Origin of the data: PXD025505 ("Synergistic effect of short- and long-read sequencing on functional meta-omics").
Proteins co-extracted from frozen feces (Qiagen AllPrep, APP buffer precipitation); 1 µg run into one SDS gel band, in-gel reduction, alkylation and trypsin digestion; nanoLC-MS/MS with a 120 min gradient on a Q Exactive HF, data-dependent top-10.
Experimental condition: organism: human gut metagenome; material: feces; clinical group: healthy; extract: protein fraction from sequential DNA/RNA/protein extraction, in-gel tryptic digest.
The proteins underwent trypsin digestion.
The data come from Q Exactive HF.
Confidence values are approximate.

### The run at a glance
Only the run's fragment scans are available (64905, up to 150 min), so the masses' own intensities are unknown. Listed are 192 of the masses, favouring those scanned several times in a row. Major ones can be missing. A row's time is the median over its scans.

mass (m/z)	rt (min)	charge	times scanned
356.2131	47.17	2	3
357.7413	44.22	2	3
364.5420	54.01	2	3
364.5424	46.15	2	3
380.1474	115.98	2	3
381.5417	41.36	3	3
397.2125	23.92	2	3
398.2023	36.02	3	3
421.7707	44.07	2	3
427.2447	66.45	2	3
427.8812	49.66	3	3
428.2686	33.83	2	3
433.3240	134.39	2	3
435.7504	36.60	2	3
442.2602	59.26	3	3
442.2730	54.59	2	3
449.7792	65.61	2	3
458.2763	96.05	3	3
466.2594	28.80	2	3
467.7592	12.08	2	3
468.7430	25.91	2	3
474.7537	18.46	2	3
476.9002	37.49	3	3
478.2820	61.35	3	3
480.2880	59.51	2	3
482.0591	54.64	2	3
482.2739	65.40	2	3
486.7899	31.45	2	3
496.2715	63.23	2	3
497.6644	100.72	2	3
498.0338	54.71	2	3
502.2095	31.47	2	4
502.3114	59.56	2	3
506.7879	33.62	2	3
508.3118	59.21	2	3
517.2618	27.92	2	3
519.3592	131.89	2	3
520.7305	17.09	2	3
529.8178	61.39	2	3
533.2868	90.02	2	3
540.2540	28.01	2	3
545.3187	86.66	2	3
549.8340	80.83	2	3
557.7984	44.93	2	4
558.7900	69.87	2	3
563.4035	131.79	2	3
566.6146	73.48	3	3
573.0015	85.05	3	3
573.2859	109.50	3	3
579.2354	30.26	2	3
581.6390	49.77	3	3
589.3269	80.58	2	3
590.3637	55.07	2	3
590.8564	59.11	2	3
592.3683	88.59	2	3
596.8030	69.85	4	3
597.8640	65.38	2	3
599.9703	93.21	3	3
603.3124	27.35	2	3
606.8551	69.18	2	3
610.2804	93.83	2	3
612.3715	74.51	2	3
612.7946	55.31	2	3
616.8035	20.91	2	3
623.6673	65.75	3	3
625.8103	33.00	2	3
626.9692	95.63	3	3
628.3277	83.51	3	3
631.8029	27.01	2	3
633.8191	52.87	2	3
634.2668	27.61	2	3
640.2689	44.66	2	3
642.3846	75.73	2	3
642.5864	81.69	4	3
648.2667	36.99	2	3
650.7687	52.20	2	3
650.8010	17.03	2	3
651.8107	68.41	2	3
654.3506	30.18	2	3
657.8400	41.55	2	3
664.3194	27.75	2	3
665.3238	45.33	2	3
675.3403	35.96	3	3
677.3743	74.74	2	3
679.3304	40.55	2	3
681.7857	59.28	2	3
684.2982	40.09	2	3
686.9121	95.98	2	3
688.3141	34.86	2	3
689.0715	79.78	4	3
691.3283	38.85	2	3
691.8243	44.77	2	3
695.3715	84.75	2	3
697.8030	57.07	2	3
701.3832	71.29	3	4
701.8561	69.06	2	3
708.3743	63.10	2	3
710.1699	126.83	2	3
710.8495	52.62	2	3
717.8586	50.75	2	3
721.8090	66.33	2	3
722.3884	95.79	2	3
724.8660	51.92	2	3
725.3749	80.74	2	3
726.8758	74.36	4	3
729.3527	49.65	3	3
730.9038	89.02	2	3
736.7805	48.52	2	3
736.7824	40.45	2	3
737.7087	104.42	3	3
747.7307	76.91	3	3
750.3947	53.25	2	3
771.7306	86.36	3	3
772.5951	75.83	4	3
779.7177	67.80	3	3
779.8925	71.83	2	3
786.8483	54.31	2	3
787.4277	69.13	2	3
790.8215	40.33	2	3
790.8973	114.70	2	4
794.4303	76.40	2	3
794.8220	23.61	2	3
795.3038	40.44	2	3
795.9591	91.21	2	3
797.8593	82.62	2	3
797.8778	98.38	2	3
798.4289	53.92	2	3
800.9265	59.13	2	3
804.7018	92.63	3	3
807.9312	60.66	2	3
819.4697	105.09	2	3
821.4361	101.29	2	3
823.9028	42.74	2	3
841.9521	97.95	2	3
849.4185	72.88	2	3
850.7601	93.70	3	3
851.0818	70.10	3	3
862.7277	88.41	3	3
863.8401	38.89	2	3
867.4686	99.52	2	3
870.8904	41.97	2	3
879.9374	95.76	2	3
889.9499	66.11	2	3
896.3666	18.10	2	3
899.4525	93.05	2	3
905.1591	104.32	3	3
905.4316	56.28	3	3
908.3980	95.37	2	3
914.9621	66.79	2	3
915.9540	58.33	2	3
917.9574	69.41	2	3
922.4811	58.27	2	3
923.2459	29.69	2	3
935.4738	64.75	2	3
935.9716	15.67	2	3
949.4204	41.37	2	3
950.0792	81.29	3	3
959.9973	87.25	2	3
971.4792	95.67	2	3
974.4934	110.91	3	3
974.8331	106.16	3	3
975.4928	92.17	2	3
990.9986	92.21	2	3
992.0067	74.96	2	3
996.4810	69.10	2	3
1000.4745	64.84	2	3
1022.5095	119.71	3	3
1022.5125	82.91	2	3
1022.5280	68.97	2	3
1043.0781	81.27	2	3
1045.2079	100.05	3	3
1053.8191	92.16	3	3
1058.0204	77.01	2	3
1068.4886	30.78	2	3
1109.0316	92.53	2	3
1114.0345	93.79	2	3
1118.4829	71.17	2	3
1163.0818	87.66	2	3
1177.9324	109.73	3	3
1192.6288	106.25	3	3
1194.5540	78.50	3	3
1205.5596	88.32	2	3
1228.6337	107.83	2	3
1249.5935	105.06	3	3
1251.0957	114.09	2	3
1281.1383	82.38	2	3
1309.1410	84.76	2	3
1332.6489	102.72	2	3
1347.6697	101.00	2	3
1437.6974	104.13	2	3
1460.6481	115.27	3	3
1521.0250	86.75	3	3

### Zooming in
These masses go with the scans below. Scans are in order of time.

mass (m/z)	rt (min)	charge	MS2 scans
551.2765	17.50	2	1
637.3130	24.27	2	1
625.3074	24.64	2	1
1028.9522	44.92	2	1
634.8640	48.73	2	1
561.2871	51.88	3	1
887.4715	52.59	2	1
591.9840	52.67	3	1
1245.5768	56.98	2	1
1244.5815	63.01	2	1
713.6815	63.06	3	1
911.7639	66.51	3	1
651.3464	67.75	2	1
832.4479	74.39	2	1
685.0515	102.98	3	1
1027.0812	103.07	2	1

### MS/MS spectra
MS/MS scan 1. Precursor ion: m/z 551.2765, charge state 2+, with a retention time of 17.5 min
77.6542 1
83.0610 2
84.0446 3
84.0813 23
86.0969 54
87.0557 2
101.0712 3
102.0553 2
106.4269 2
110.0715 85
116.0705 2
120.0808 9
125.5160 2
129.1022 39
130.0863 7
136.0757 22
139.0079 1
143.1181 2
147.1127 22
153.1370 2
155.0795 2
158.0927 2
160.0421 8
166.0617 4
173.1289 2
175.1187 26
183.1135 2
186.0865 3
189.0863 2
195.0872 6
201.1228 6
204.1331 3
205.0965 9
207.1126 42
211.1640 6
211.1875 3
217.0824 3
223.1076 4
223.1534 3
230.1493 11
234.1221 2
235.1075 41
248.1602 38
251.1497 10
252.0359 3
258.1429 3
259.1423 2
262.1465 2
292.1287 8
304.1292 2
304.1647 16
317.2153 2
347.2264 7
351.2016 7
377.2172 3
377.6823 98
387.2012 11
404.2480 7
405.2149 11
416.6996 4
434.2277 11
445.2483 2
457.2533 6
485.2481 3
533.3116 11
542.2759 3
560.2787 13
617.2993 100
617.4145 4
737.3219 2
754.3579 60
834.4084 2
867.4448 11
Peptide matches:
* SFIHGGAQER (99%)
Peak assignments:
175.12: y1
304.16: y2
560.28: y5
617.30: y6
754.36: y7
377.68: y7^2
867.44: y8
434.23: y8^2
235.11: b2
485.25: b4
542.28: b5
158.09: y1-NH3
207.11: a2
457.25: a4
186.09: int(GGA)
195.09: int(HG)
223.15: int(IH-CO)
251.15: int(IH)
84.04: E-H2O immonium
86.10: L/I immonium
101.07: Q immonium
102.06: E immonium
110.07: H immonium
120.08: F immonium

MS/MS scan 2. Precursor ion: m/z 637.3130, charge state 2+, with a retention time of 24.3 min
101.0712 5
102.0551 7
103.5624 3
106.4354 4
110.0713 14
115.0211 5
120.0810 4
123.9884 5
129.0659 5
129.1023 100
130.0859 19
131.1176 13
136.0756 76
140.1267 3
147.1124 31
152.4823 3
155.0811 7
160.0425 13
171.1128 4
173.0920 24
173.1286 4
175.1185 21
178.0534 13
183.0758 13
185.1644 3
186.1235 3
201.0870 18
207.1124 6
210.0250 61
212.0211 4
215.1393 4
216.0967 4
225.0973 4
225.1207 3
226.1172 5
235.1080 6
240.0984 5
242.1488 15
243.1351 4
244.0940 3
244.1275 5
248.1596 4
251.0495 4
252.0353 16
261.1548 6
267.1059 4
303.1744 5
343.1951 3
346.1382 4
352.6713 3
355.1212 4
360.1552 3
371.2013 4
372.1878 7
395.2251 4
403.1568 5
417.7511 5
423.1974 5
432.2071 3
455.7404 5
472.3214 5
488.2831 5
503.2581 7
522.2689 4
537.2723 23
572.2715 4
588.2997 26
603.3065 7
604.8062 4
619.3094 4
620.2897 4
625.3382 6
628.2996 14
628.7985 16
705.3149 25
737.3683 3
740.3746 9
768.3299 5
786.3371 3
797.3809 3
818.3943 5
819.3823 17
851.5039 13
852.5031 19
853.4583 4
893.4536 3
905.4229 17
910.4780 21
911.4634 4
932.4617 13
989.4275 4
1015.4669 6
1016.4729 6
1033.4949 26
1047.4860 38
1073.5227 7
Peptide matches:
* EAYGLDHVQNK (99%)
Peak assignments:
147.11: y1
261.15: y2
488.28: y4
625.34: y5
740.37: y6
853.46: y7
910.48: y8
455.74: y8^2
1073.52: y9
537.27: y9^2
201.09: b2
786.34: b7
129.10: y1-H2O
130.09: y1-NH3
244.13: y2-NH3
371.20: y3-H2O
372.19: y3-NH3
893.45: y8-NH3
183.08: b2-H2O
346.14: b3-H2O
403.16: b4-H2O
768.33: b7-H2O
102.06: a1
173.09: a2
628.30: precursor-H2O^2
628.80: precursor-NH3^2
423.20: int(GLDH)
101.07: Q immonium
110.07: H immonium
136.08: Y immonium

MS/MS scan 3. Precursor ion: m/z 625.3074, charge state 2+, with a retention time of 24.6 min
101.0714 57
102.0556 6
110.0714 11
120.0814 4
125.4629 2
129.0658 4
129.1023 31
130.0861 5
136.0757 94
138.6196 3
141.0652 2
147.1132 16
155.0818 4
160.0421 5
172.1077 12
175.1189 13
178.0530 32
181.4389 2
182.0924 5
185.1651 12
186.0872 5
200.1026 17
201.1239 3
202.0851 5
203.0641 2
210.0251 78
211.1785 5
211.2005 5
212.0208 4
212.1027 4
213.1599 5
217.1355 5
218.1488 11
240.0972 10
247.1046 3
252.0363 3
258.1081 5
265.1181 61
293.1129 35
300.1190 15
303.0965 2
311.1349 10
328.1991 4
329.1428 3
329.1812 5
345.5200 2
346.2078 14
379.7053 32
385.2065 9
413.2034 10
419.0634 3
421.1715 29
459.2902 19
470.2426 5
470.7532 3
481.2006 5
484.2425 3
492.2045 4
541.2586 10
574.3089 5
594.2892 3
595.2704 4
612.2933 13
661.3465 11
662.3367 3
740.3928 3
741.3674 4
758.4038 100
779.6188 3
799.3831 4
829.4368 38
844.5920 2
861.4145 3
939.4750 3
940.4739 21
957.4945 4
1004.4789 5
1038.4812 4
Peptide matches:
* YEQAPSDIQAK (99%)
Peak assignments:
147.11: y1
218.15: y2
346.21: y3
459.29: y4
574.31: y5
661.35: y6
758.40: y7
379.71: y7^2
829.44: y8
957.49: y9
293.11: b2
421.17: b3
492.20: b4
129.10: y1-H2O
130.09: y1-NH3
201.12: y2-NH3
328.20: y3-H2O
329.18: y3-NH3
740.39: y7-H2O
741.37: y7-NH3
939.48: y9-H2O
940.47: y9-NH3
470.24: y9-H2O^2
265.12: a2
172.11: int(QA-CO)
200.10: int(QA)
203.06: int(SD)
240.10: int(EQ-H2O)
258.11: int(EQ)
300.12: int(PSD)
311.13: int(EQA-H2O)
329.14: int(EQA)
413.20: int(PSDI)
541.26: int(PSDIQ)
612.29: int(PSDIQA)
101.07: Q immonium
102.06: E immonium
136.08: Y immonium

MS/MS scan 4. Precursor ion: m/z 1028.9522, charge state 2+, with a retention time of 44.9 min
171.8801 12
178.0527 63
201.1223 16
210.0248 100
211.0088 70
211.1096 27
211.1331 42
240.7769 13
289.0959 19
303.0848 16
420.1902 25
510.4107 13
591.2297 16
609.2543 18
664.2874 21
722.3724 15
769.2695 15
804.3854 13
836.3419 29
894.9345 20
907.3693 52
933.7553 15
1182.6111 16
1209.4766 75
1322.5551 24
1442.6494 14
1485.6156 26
Peptide matches:
* LSDAGQYLC(pam)QAGDDSNSNK (40%)
Peak assignments:
664.29: y6
836.34: y8
907.37: y9
1209.48: y11
1322.56: y12
1485.62: y13
201.12: b2

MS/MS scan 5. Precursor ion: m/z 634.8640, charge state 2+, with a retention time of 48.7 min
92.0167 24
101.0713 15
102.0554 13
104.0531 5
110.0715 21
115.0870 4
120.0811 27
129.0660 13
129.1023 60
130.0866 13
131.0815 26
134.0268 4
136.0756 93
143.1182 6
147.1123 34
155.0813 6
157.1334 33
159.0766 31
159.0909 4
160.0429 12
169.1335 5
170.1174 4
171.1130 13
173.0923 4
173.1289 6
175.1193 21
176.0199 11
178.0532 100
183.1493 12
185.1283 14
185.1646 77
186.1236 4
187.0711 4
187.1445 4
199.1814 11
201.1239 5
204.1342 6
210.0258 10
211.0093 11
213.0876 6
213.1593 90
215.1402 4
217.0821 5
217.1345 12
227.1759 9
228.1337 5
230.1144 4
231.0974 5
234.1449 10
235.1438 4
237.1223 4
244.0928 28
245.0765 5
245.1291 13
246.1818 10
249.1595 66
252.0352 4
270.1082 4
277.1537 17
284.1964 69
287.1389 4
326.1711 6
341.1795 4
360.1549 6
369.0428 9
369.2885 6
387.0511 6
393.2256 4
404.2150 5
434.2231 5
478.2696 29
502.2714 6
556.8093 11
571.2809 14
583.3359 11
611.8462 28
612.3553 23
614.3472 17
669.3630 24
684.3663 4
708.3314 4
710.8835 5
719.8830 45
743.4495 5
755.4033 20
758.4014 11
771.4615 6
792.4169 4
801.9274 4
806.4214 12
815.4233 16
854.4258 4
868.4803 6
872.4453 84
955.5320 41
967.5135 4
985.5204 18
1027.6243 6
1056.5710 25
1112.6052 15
Peptide matches:
* IVAIGGGSPIDAAK (99%)
Peak assignments:
147.11: y1
404.22: y4
614.35: y6
758.40: y8
815.42: y9
872.45: y10
985.52: y11
1056.57: y12
213.16: b2
284.20: b3
129.10: y1-H2O
130.09: y1-NH3
201.12: y2-NH3
967.51: y11-H2O
185.16: a2
228.13: int(IGG)
326.17: int(PID)

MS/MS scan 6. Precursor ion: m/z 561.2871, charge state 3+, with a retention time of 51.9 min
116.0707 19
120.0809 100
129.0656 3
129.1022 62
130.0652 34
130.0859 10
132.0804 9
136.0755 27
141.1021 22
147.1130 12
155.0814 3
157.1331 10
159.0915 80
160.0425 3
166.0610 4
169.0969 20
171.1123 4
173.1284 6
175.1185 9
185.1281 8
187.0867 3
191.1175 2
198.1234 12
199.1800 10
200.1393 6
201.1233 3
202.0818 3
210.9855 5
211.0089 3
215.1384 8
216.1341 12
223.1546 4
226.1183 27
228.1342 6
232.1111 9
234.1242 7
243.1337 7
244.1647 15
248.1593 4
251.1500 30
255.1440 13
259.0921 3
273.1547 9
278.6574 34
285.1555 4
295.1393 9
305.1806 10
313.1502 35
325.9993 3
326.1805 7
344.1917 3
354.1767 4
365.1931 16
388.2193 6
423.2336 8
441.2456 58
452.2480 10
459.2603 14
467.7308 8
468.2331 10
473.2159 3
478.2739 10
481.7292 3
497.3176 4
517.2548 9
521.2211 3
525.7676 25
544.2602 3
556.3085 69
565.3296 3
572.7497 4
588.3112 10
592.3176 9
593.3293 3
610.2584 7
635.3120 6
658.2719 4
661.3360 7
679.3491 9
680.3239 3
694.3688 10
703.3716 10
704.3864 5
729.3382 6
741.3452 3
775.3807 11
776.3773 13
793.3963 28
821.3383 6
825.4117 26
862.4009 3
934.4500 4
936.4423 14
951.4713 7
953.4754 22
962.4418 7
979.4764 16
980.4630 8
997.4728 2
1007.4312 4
Peptide matches:
* LHNLNSNWFPAGSKP (99%)
Peak assignments:
116.07: y1
244.16: y2
388.22: y4
459.26: y5
556.31: y6
278.66: y6^2
703.37: y7
251.15: b2
365.19: b3
478.27: b4
592.32: b5
679.35: b6
793.40: b7
979.48: b8
441.25: y5-H2O
661.34: b6-H2O
775.38: b7-H2O
776.38: b7-NH3
962.44: b8-NH3
481.73: b8-NH3^2
223.15: a2
129.07: int(AG)
141.10: int(PA-CO)
169.10: int(PA)
198.12: int(SK-H2O)
200.14: int(NL-CO)
202.08: int(NS)
216.13: int(SK)
226.12: int(PAG)
228.13: int(NL)
255.14: int(GSK-H2O)
273.15: int(GSK)
313.15: int(PAGS)
344.19: int(AGSK)
120.08: F immonium
159.09: W immonium

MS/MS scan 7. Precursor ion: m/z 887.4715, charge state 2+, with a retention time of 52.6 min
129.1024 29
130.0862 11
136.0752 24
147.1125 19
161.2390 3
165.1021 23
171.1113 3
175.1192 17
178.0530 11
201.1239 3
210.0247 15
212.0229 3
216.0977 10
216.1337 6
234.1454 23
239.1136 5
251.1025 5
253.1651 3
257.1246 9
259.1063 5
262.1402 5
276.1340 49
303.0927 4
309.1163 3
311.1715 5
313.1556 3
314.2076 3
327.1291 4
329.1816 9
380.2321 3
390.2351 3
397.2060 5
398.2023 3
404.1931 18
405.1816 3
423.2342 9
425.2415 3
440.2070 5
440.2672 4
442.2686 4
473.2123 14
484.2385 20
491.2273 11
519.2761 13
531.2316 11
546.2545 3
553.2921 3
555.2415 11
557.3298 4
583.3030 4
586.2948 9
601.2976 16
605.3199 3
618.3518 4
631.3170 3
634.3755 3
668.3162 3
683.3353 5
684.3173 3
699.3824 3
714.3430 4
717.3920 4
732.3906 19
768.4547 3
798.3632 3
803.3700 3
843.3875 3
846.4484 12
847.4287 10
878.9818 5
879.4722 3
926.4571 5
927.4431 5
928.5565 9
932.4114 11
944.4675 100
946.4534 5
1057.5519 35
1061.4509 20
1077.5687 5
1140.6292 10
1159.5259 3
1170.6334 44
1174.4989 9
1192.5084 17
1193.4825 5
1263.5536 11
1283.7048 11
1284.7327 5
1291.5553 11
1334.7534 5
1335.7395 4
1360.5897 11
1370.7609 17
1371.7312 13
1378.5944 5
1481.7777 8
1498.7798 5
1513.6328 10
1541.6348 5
Peptide matches:
* FQQSILLPDNVEKDK (99%)
Peak assignments:
147.11: y1
262.14: y2
390.24: y3
519.28: y4
618.35: y5
732.39: y6
847.43: y7
944.47: y8
1057.55: y9
1170.63: y10
1283.70: y11
1370.76: y12
276.13: b2
404.19: b3
491.23: b4
717.39: b6
129.10: y1-H2O
130.09: y1-NH3
926.46: y8-H2O
927.44: y8-NH3
1481.78: y13-NH3
259.11: b2-NH3
473.21: b4-H2O
586.29: b5-H2O
699.38: b6-H2O
201.12: int(SI)
216.10: int(QS)
257.12: int(QQ)
311.17: int(QSI-H2O)
314.21: int(SIL)
327.13: int(PDN)
329.18: int(QSI)
442.27: int(QSIL)
555.24: int(PDNVE)
683.34: int(PDNVEK)

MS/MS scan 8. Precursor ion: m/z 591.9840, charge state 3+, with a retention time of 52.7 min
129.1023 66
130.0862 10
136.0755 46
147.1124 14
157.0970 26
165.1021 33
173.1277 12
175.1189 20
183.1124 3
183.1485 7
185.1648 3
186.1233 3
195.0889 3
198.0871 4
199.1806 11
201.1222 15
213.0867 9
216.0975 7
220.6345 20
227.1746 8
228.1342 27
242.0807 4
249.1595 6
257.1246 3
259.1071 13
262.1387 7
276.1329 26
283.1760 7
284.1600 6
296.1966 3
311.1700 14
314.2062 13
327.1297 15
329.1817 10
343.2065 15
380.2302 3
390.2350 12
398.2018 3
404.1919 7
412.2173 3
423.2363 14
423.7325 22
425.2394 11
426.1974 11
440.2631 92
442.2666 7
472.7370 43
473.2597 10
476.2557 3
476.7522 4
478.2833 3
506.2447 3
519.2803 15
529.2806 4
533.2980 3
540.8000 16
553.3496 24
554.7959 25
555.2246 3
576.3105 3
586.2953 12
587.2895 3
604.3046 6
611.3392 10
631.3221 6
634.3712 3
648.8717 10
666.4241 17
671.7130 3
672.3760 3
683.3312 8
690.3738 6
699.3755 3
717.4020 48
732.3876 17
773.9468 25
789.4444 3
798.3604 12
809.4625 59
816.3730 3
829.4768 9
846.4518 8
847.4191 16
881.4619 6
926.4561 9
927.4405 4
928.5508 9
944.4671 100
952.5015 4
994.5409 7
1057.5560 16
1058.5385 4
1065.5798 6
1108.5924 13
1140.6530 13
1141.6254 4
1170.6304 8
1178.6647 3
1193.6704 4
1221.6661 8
The same neutral mass as scan 7, in a different charge state and at about the same time. The peaks in common include that scan's y2, y3, y4, y6, y7, y8, y9 and y10.
Peptide matches:
* FQQSILLPDNVEKDK (99%)
Peak assignments:
147.11: y1
262.14: y2
390.24: y3
519.28: y4
732.39: y6
847.42: y7
944.47: y8
472.74: y8^2
1057.56: y9
529.28: y9^2
1170.63: y10
276.13: b2
404.19: b3
604.30: b5
717.40: b6
129.10: y1-H2O
130.09: y1-NH3
926.46: y8-H2O
927.44: y8-NH3
259.11: b2-NH3
586.30: b5-H2O
587.29: b5-NH3
699.38: b6-H2O
576.31: a5
296.20: int(SIL-H2O)
311.17: int(QSI-H2O)
314.21: int(SIL)
327.13: int(PDN)
329.18: int(QSI)
426.20: int(PDNV)
442.27: int(QSIL)
683.33: int(PDNVEK)
Probably mixed in: GVALHRPDVYLLPPAR, 3+, precursor 592.01. Ions: b2 157.10, y1 175.12, b3 228.13, y3 343.21, y4 440.26, y6 666.42, b8 846.45, b10 1108.59, b11 1221.67

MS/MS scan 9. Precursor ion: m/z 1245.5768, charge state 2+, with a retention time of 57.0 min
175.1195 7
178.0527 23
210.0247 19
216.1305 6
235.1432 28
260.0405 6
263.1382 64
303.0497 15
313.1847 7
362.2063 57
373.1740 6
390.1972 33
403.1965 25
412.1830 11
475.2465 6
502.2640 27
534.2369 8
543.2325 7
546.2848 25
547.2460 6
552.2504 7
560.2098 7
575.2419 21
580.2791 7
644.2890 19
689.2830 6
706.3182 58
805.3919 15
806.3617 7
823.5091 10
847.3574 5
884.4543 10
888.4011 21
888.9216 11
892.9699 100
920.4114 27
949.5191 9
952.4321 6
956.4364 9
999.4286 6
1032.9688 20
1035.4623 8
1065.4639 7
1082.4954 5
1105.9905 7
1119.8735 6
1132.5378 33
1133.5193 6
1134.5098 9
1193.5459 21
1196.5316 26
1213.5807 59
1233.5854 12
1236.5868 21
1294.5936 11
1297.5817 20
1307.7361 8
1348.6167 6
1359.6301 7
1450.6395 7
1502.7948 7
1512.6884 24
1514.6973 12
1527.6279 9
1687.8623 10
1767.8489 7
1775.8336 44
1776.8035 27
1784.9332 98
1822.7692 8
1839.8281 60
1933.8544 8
Peptide matches:
* YVVMSAPSKDDTPM(ox)FVC(cam)GVNEK (99%)
Peak assignments:
390.20: y3
546.28: y5
706.32: y6
805.39: y7
1196.53: y10
1297.58: y11
1527.63: y13
1839.83: y16
920.41: y16^2
263.14: b2
362.21: b3
580.28: b5
1193.55: b11
1294.59: b12
373.17: y3-NH3
689.28: y6-NH3
1132.54: y10-CH4SO
1233.59: y11-CH4SO
1348.62: y12-CH4SO
1822.77: y16-NH3
1105.99: y20-NH3^2
235.14: a2
313.18: int(PSK)
644.29: int(PSKDDT)

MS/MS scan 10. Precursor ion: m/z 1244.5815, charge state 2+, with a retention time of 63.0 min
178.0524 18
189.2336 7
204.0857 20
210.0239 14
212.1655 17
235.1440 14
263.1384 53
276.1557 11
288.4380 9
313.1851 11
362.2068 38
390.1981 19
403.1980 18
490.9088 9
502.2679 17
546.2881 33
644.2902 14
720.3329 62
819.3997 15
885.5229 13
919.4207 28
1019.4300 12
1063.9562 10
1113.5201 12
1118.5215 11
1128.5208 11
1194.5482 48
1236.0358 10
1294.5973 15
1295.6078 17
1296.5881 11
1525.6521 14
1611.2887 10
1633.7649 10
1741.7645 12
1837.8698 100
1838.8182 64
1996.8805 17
Relative to scan 9, this peptide measures about 1.99 Da lighter. Shared peaks include that scan's b2, b3, b12, y3 and y5. Shifted by that mass, divided by the ion's charge: that scan's y10 to 1194.55, y11 to 1295.61, y13 to 1525.65, y16^2 to 919.42.
Peptide matches:
* YVVMSAPSKDDTPMFVC(pam)GVNEK (90%)
Peak assignments:
276.16: y2
390.20: y3
546.29: y5
720.33: y6
819.40: y7
1194.55: y10
1295.61: y11
1525.65: y13
919.42: y16^2
1113.52: y20^2
263.14: b2
362.21: b3
1294.60: b12
235.14: a2
313.19: int(PSK)
644.29: int(PSKDDT)

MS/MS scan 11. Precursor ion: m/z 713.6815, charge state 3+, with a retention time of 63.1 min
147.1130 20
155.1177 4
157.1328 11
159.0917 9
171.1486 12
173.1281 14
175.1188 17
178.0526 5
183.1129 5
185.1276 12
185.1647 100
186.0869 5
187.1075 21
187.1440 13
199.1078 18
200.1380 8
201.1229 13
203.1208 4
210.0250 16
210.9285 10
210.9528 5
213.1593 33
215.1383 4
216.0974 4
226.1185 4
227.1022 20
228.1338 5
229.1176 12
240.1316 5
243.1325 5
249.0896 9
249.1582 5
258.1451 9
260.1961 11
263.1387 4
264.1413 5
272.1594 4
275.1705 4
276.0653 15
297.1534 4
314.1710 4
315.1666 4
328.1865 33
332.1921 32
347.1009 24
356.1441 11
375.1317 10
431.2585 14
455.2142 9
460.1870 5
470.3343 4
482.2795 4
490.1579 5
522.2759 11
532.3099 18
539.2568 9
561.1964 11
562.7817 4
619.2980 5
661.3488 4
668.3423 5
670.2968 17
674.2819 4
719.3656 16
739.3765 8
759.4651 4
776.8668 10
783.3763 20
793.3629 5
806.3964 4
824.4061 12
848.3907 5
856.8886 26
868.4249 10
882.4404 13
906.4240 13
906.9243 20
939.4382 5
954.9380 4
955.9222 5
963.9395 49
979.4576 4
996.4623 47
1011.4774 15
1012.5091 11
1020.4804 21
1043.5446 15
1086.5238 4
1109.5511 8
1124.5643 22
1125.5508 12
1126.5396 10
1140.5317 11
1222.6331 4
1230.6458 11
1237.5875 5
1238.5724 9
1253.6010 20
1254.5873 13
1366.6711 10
Peptide matches:
* VLDVC(cam)DALEKGDYETVGQK (99%)
Peak assignments:
147.11: y1
275.17: y2
332.19: y3
431.26: y4
532.31: y5
661.35: y6
824.41: y7
939.44: y8
996.46: y9
1124.56: y10
562.78: y10^2
1253.60: y11
1366.67: y12
719.37: y13^2
776.87: y14^2
856.89: y15^2
906.42: y16^2
963.94: y17^2
1020.48: y18^2
213.16: b2
328.19: b3
258.15: y2-NH3
315.17: y3-NH3
806.40: y7-H2O
954.94: y17-H2O^2
1011.48: y18-H2O^2
868.42: b8-H2O
1125.55: b10-H2O
1126.54: b10-NH3
185.16: a2
157.13: int(AL-CO)
173.13: int(TV-CO)
183.11: int(TV-H2O)
185.13: int(AL)
186.09: int(GQ)
201.12: int(TV)
215.14: int(LE-CO)
229.12: int(LD)
243.13: int(LE)
276.07: int(C(cam)D)
314.17: int(ALE)
347.10: int(C(cam)DA)
375.13: int(DVC(cam))
460.19: int(C(cam)DAL)
490.16: int(DVC(cam)D)
906.92: y16^2 13C

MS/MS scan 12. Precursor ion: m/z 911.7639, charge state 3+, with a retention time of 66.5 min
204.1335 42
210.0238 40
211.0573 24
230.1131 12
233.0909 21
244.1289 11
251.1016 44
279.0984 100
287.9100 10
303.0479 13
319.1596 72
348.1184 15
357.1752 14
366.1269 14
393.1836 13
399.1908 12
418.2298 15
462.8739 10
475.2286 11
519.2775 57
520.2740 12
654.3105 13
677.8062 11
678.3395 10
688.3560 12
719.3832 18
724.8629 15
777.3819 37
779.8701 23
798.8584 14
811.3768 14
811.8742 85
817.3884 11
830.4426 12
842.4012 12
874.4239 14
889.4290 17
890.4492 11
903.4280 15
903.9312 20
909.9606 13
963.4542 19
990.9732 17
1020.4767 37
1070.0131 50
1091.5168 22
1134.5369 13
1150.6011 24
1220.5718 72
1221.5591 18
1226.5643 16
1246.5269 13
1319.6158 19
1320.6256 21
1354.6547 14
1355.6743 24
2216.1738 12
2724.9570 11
Peptide matches:
* YDSTQGKYALADTVT(fo)AGEDSITVDGK (90%)
Peak assignments:
204.13: y2
319.16: y3
418.23: y4
519.28: y5
719.38: y7
963.45: y9
1020.48: y10
1091.52: y11
1220.57: y12
1319.62: y13
1070.01: y21^2
279.10: b2
366.13: b3
817.39: y8-NH3
348.12: b3-H2O
251.10: a2
230.11: int(TQ)
357.18: int(VT(fo)AG)
1320.63: y13 13C

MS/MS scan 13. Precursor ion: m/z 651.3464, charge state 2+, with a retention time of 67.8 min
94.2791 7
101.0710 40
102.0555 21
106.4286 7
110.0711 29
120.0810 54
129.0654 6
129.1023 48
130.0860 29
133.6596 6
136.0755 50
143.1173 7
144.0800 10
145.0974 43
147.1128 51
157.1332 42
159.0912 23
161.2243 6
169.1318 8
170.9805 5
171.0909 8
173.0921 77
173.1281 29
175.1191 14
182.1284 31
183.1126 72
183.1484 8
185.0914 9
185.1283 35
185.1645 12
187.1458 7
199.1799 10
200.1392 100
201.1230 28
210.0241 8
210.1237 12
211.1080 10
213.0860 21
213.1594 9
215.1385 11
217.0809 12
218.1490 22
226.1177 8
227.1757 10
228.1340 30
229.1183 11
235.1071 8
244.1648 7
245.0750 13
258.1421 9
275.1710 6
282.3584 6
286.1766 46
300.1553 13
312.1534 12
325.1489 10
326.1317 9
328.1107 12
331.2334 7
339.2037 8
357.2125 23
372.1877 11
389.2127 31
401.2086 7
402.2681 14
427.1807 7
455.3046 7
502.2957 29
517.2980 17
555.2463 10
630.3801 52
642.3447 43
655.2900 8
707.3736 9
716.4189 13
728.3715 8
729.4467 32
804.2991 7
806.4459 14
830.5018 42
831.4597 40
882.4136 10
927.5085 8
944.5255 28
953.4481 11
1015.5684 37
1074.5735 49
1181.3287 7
Peptide matches:
* QVDETVLDALAK (90%)
Peak assignments:
147.11: y1
218.15: y2
331.23: y3
402.27: y4
517.30: y5
630.38: y6
729.45: y7
830.50: y8
1074.57: y10
228.13: b2
129.10: y1-H2O
130.09: y1-NH3
201.12: y2-NH3
210.12: b2-H2O
211.11: b2-NH3
325.15: b3-H2O
326.13: b3-NH3
555.25: b5-H2O
655.29: b6-NH3
882.41: b8-H2O
953.45: b9-H2O
101.07: a1
200.14: a2
642.34: precursor-H2O^2
300.16: int(LDA)
102.06: E immonium

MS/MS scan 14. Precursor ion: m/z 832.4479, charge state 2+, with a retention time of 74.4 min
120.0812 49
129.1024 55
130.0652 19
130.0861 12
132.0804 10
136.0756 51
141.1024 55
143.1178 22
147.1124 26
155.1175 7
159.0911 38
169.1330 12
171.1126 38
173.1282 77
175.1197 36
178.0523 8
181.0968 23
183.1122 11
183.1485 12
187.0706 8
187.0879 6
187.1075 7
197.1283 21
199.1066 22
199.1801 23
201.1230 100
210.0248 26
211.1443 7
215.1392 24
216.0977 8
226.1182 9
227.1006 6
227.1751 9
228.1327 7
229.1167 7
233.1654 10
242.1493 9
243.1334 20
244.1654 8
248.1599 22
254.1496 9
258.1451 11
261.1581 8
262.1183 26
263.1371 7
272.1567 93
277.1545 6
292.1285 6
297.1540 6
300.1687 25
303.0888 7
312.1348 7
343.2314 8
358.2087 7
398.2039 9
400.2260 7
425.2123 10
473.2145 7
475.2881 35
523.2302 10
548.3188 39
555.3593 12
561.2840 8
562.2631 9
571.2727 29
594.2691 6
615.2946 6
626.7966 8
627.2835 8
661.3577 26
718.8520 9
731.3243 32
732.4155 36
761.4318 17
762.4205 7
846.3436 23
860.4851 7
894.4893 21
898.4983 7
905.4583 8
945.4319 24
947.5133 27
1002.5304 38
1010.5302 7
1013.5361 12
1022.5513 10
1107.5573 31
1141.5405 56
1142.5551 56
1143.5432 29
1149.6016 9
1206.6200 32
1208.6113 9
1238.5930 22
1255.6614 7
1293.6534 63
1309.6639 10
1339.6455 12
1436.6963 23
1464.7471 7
Peptide matches:
* TVAVSGFGNVAWGAVTK (99%)
Peak assignments:
147.11: y1
248.16: y2
475.29: y5
661.36: y6
1002.53: y10
1149.60: y11
1206.62: y12
1293.65: y13
201.12: b2
272.16: b3
129.10: y1-H2O
130.09: y1-NH3
183.11: b2-H2O
254.15: b3-H2O
173.13: a2
244.17: a3
228.13: int(GAV)
258.15: int(AVS)
262.12: int(GFG)
292.13: int(SGF)
120.08: F immonium
159.09: W immonium

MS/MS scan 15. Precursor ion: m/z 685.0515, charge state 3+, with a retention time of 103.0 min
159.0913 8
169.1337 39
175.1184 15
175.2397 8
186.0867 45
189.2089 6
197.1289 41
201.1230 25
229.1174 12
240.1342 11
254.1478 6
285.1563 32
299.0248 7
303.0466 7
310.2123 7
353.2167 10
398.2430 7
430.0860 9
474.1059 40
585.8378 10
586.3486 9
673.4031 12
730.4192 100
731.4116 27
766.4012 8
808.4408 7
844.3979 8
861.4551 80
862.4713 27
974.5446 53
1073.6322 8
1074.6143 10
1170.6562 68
Peptide matches:
* ANVLEGSIVPVLMGSNILAR (99%)
Peak assignments:
175.12: y1
673.40: y6
730.42: y7
861.46: y8
974.54: y9
1170.66: y11
585.84: y11^2
186.09: b2
285.16: b3
398.24: b4
766.40: b8-H2O
169.13: int(VP-CO)
197.13: int(VP)
201.12: int(SI)
310.21: int(IVP)

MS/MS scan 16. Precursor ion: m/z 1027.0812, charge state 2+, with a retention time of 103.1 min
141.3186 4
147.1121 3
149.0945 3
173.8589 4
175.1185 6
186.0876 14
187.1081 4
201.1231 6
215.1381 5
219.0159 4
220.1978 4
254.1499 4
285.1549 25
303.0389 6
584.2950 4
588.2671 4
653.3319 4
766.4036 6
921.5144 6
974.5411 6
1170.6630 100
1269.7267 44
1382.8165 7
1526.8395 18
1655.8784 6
The same neutral mass as scan 15, in a different charge state and at about the same time. Recurring here: that scan's b2, b3, y1, y9 and y11.
Peptide matches:
* ANVLEGSIVPVLMGSNILAR (90%)
Peak assignments:
175.12: y1
974.54: y9
1170.66: y11
1269.73: y12
1382.82: y13
186.09: b2
285.15: b3
766.40: b8-H2O
201.12: int(SI)

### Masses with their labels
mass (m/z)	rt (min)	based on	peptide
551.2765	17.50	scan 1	SFIHGGAQER
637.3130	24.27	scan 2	EAYGLDHVQNK
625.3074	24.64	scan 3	YEQAPSDIQAK
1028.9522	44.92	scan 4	LSDAGQYLC(pam)QAGDDSNSNK (only a guess)
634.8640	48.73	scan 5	IVAIGGGSPIDAAK
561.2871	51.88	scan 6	LHNLNSNWFPAGSKP
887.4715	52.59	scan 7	FQQSILLPDNVEKDK
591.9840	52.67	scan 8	FQQSILLPDNVEKDK
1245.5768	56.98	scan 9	YVVMSAPSKDDTPM(ox)FVC(cam)GVNEK
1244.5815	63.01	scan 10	YVVMSAPSKDDTPMFVC(pam)GVNEK
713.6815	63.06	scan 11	VLDVC(cam)DALEKGDYETVGQK
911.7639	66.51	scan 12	YDSTQGKYALADTVT(fo)AGEDSITVDGK
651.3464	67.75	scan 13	QVDETVLDALAK
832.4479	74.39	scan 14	TVAVSGFGNVAWGAVTK
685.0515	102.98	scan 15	ANVLEGSIVPVLMGSNILAR
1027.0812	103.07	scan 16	ANVLEGSIVPVLMGSNILAR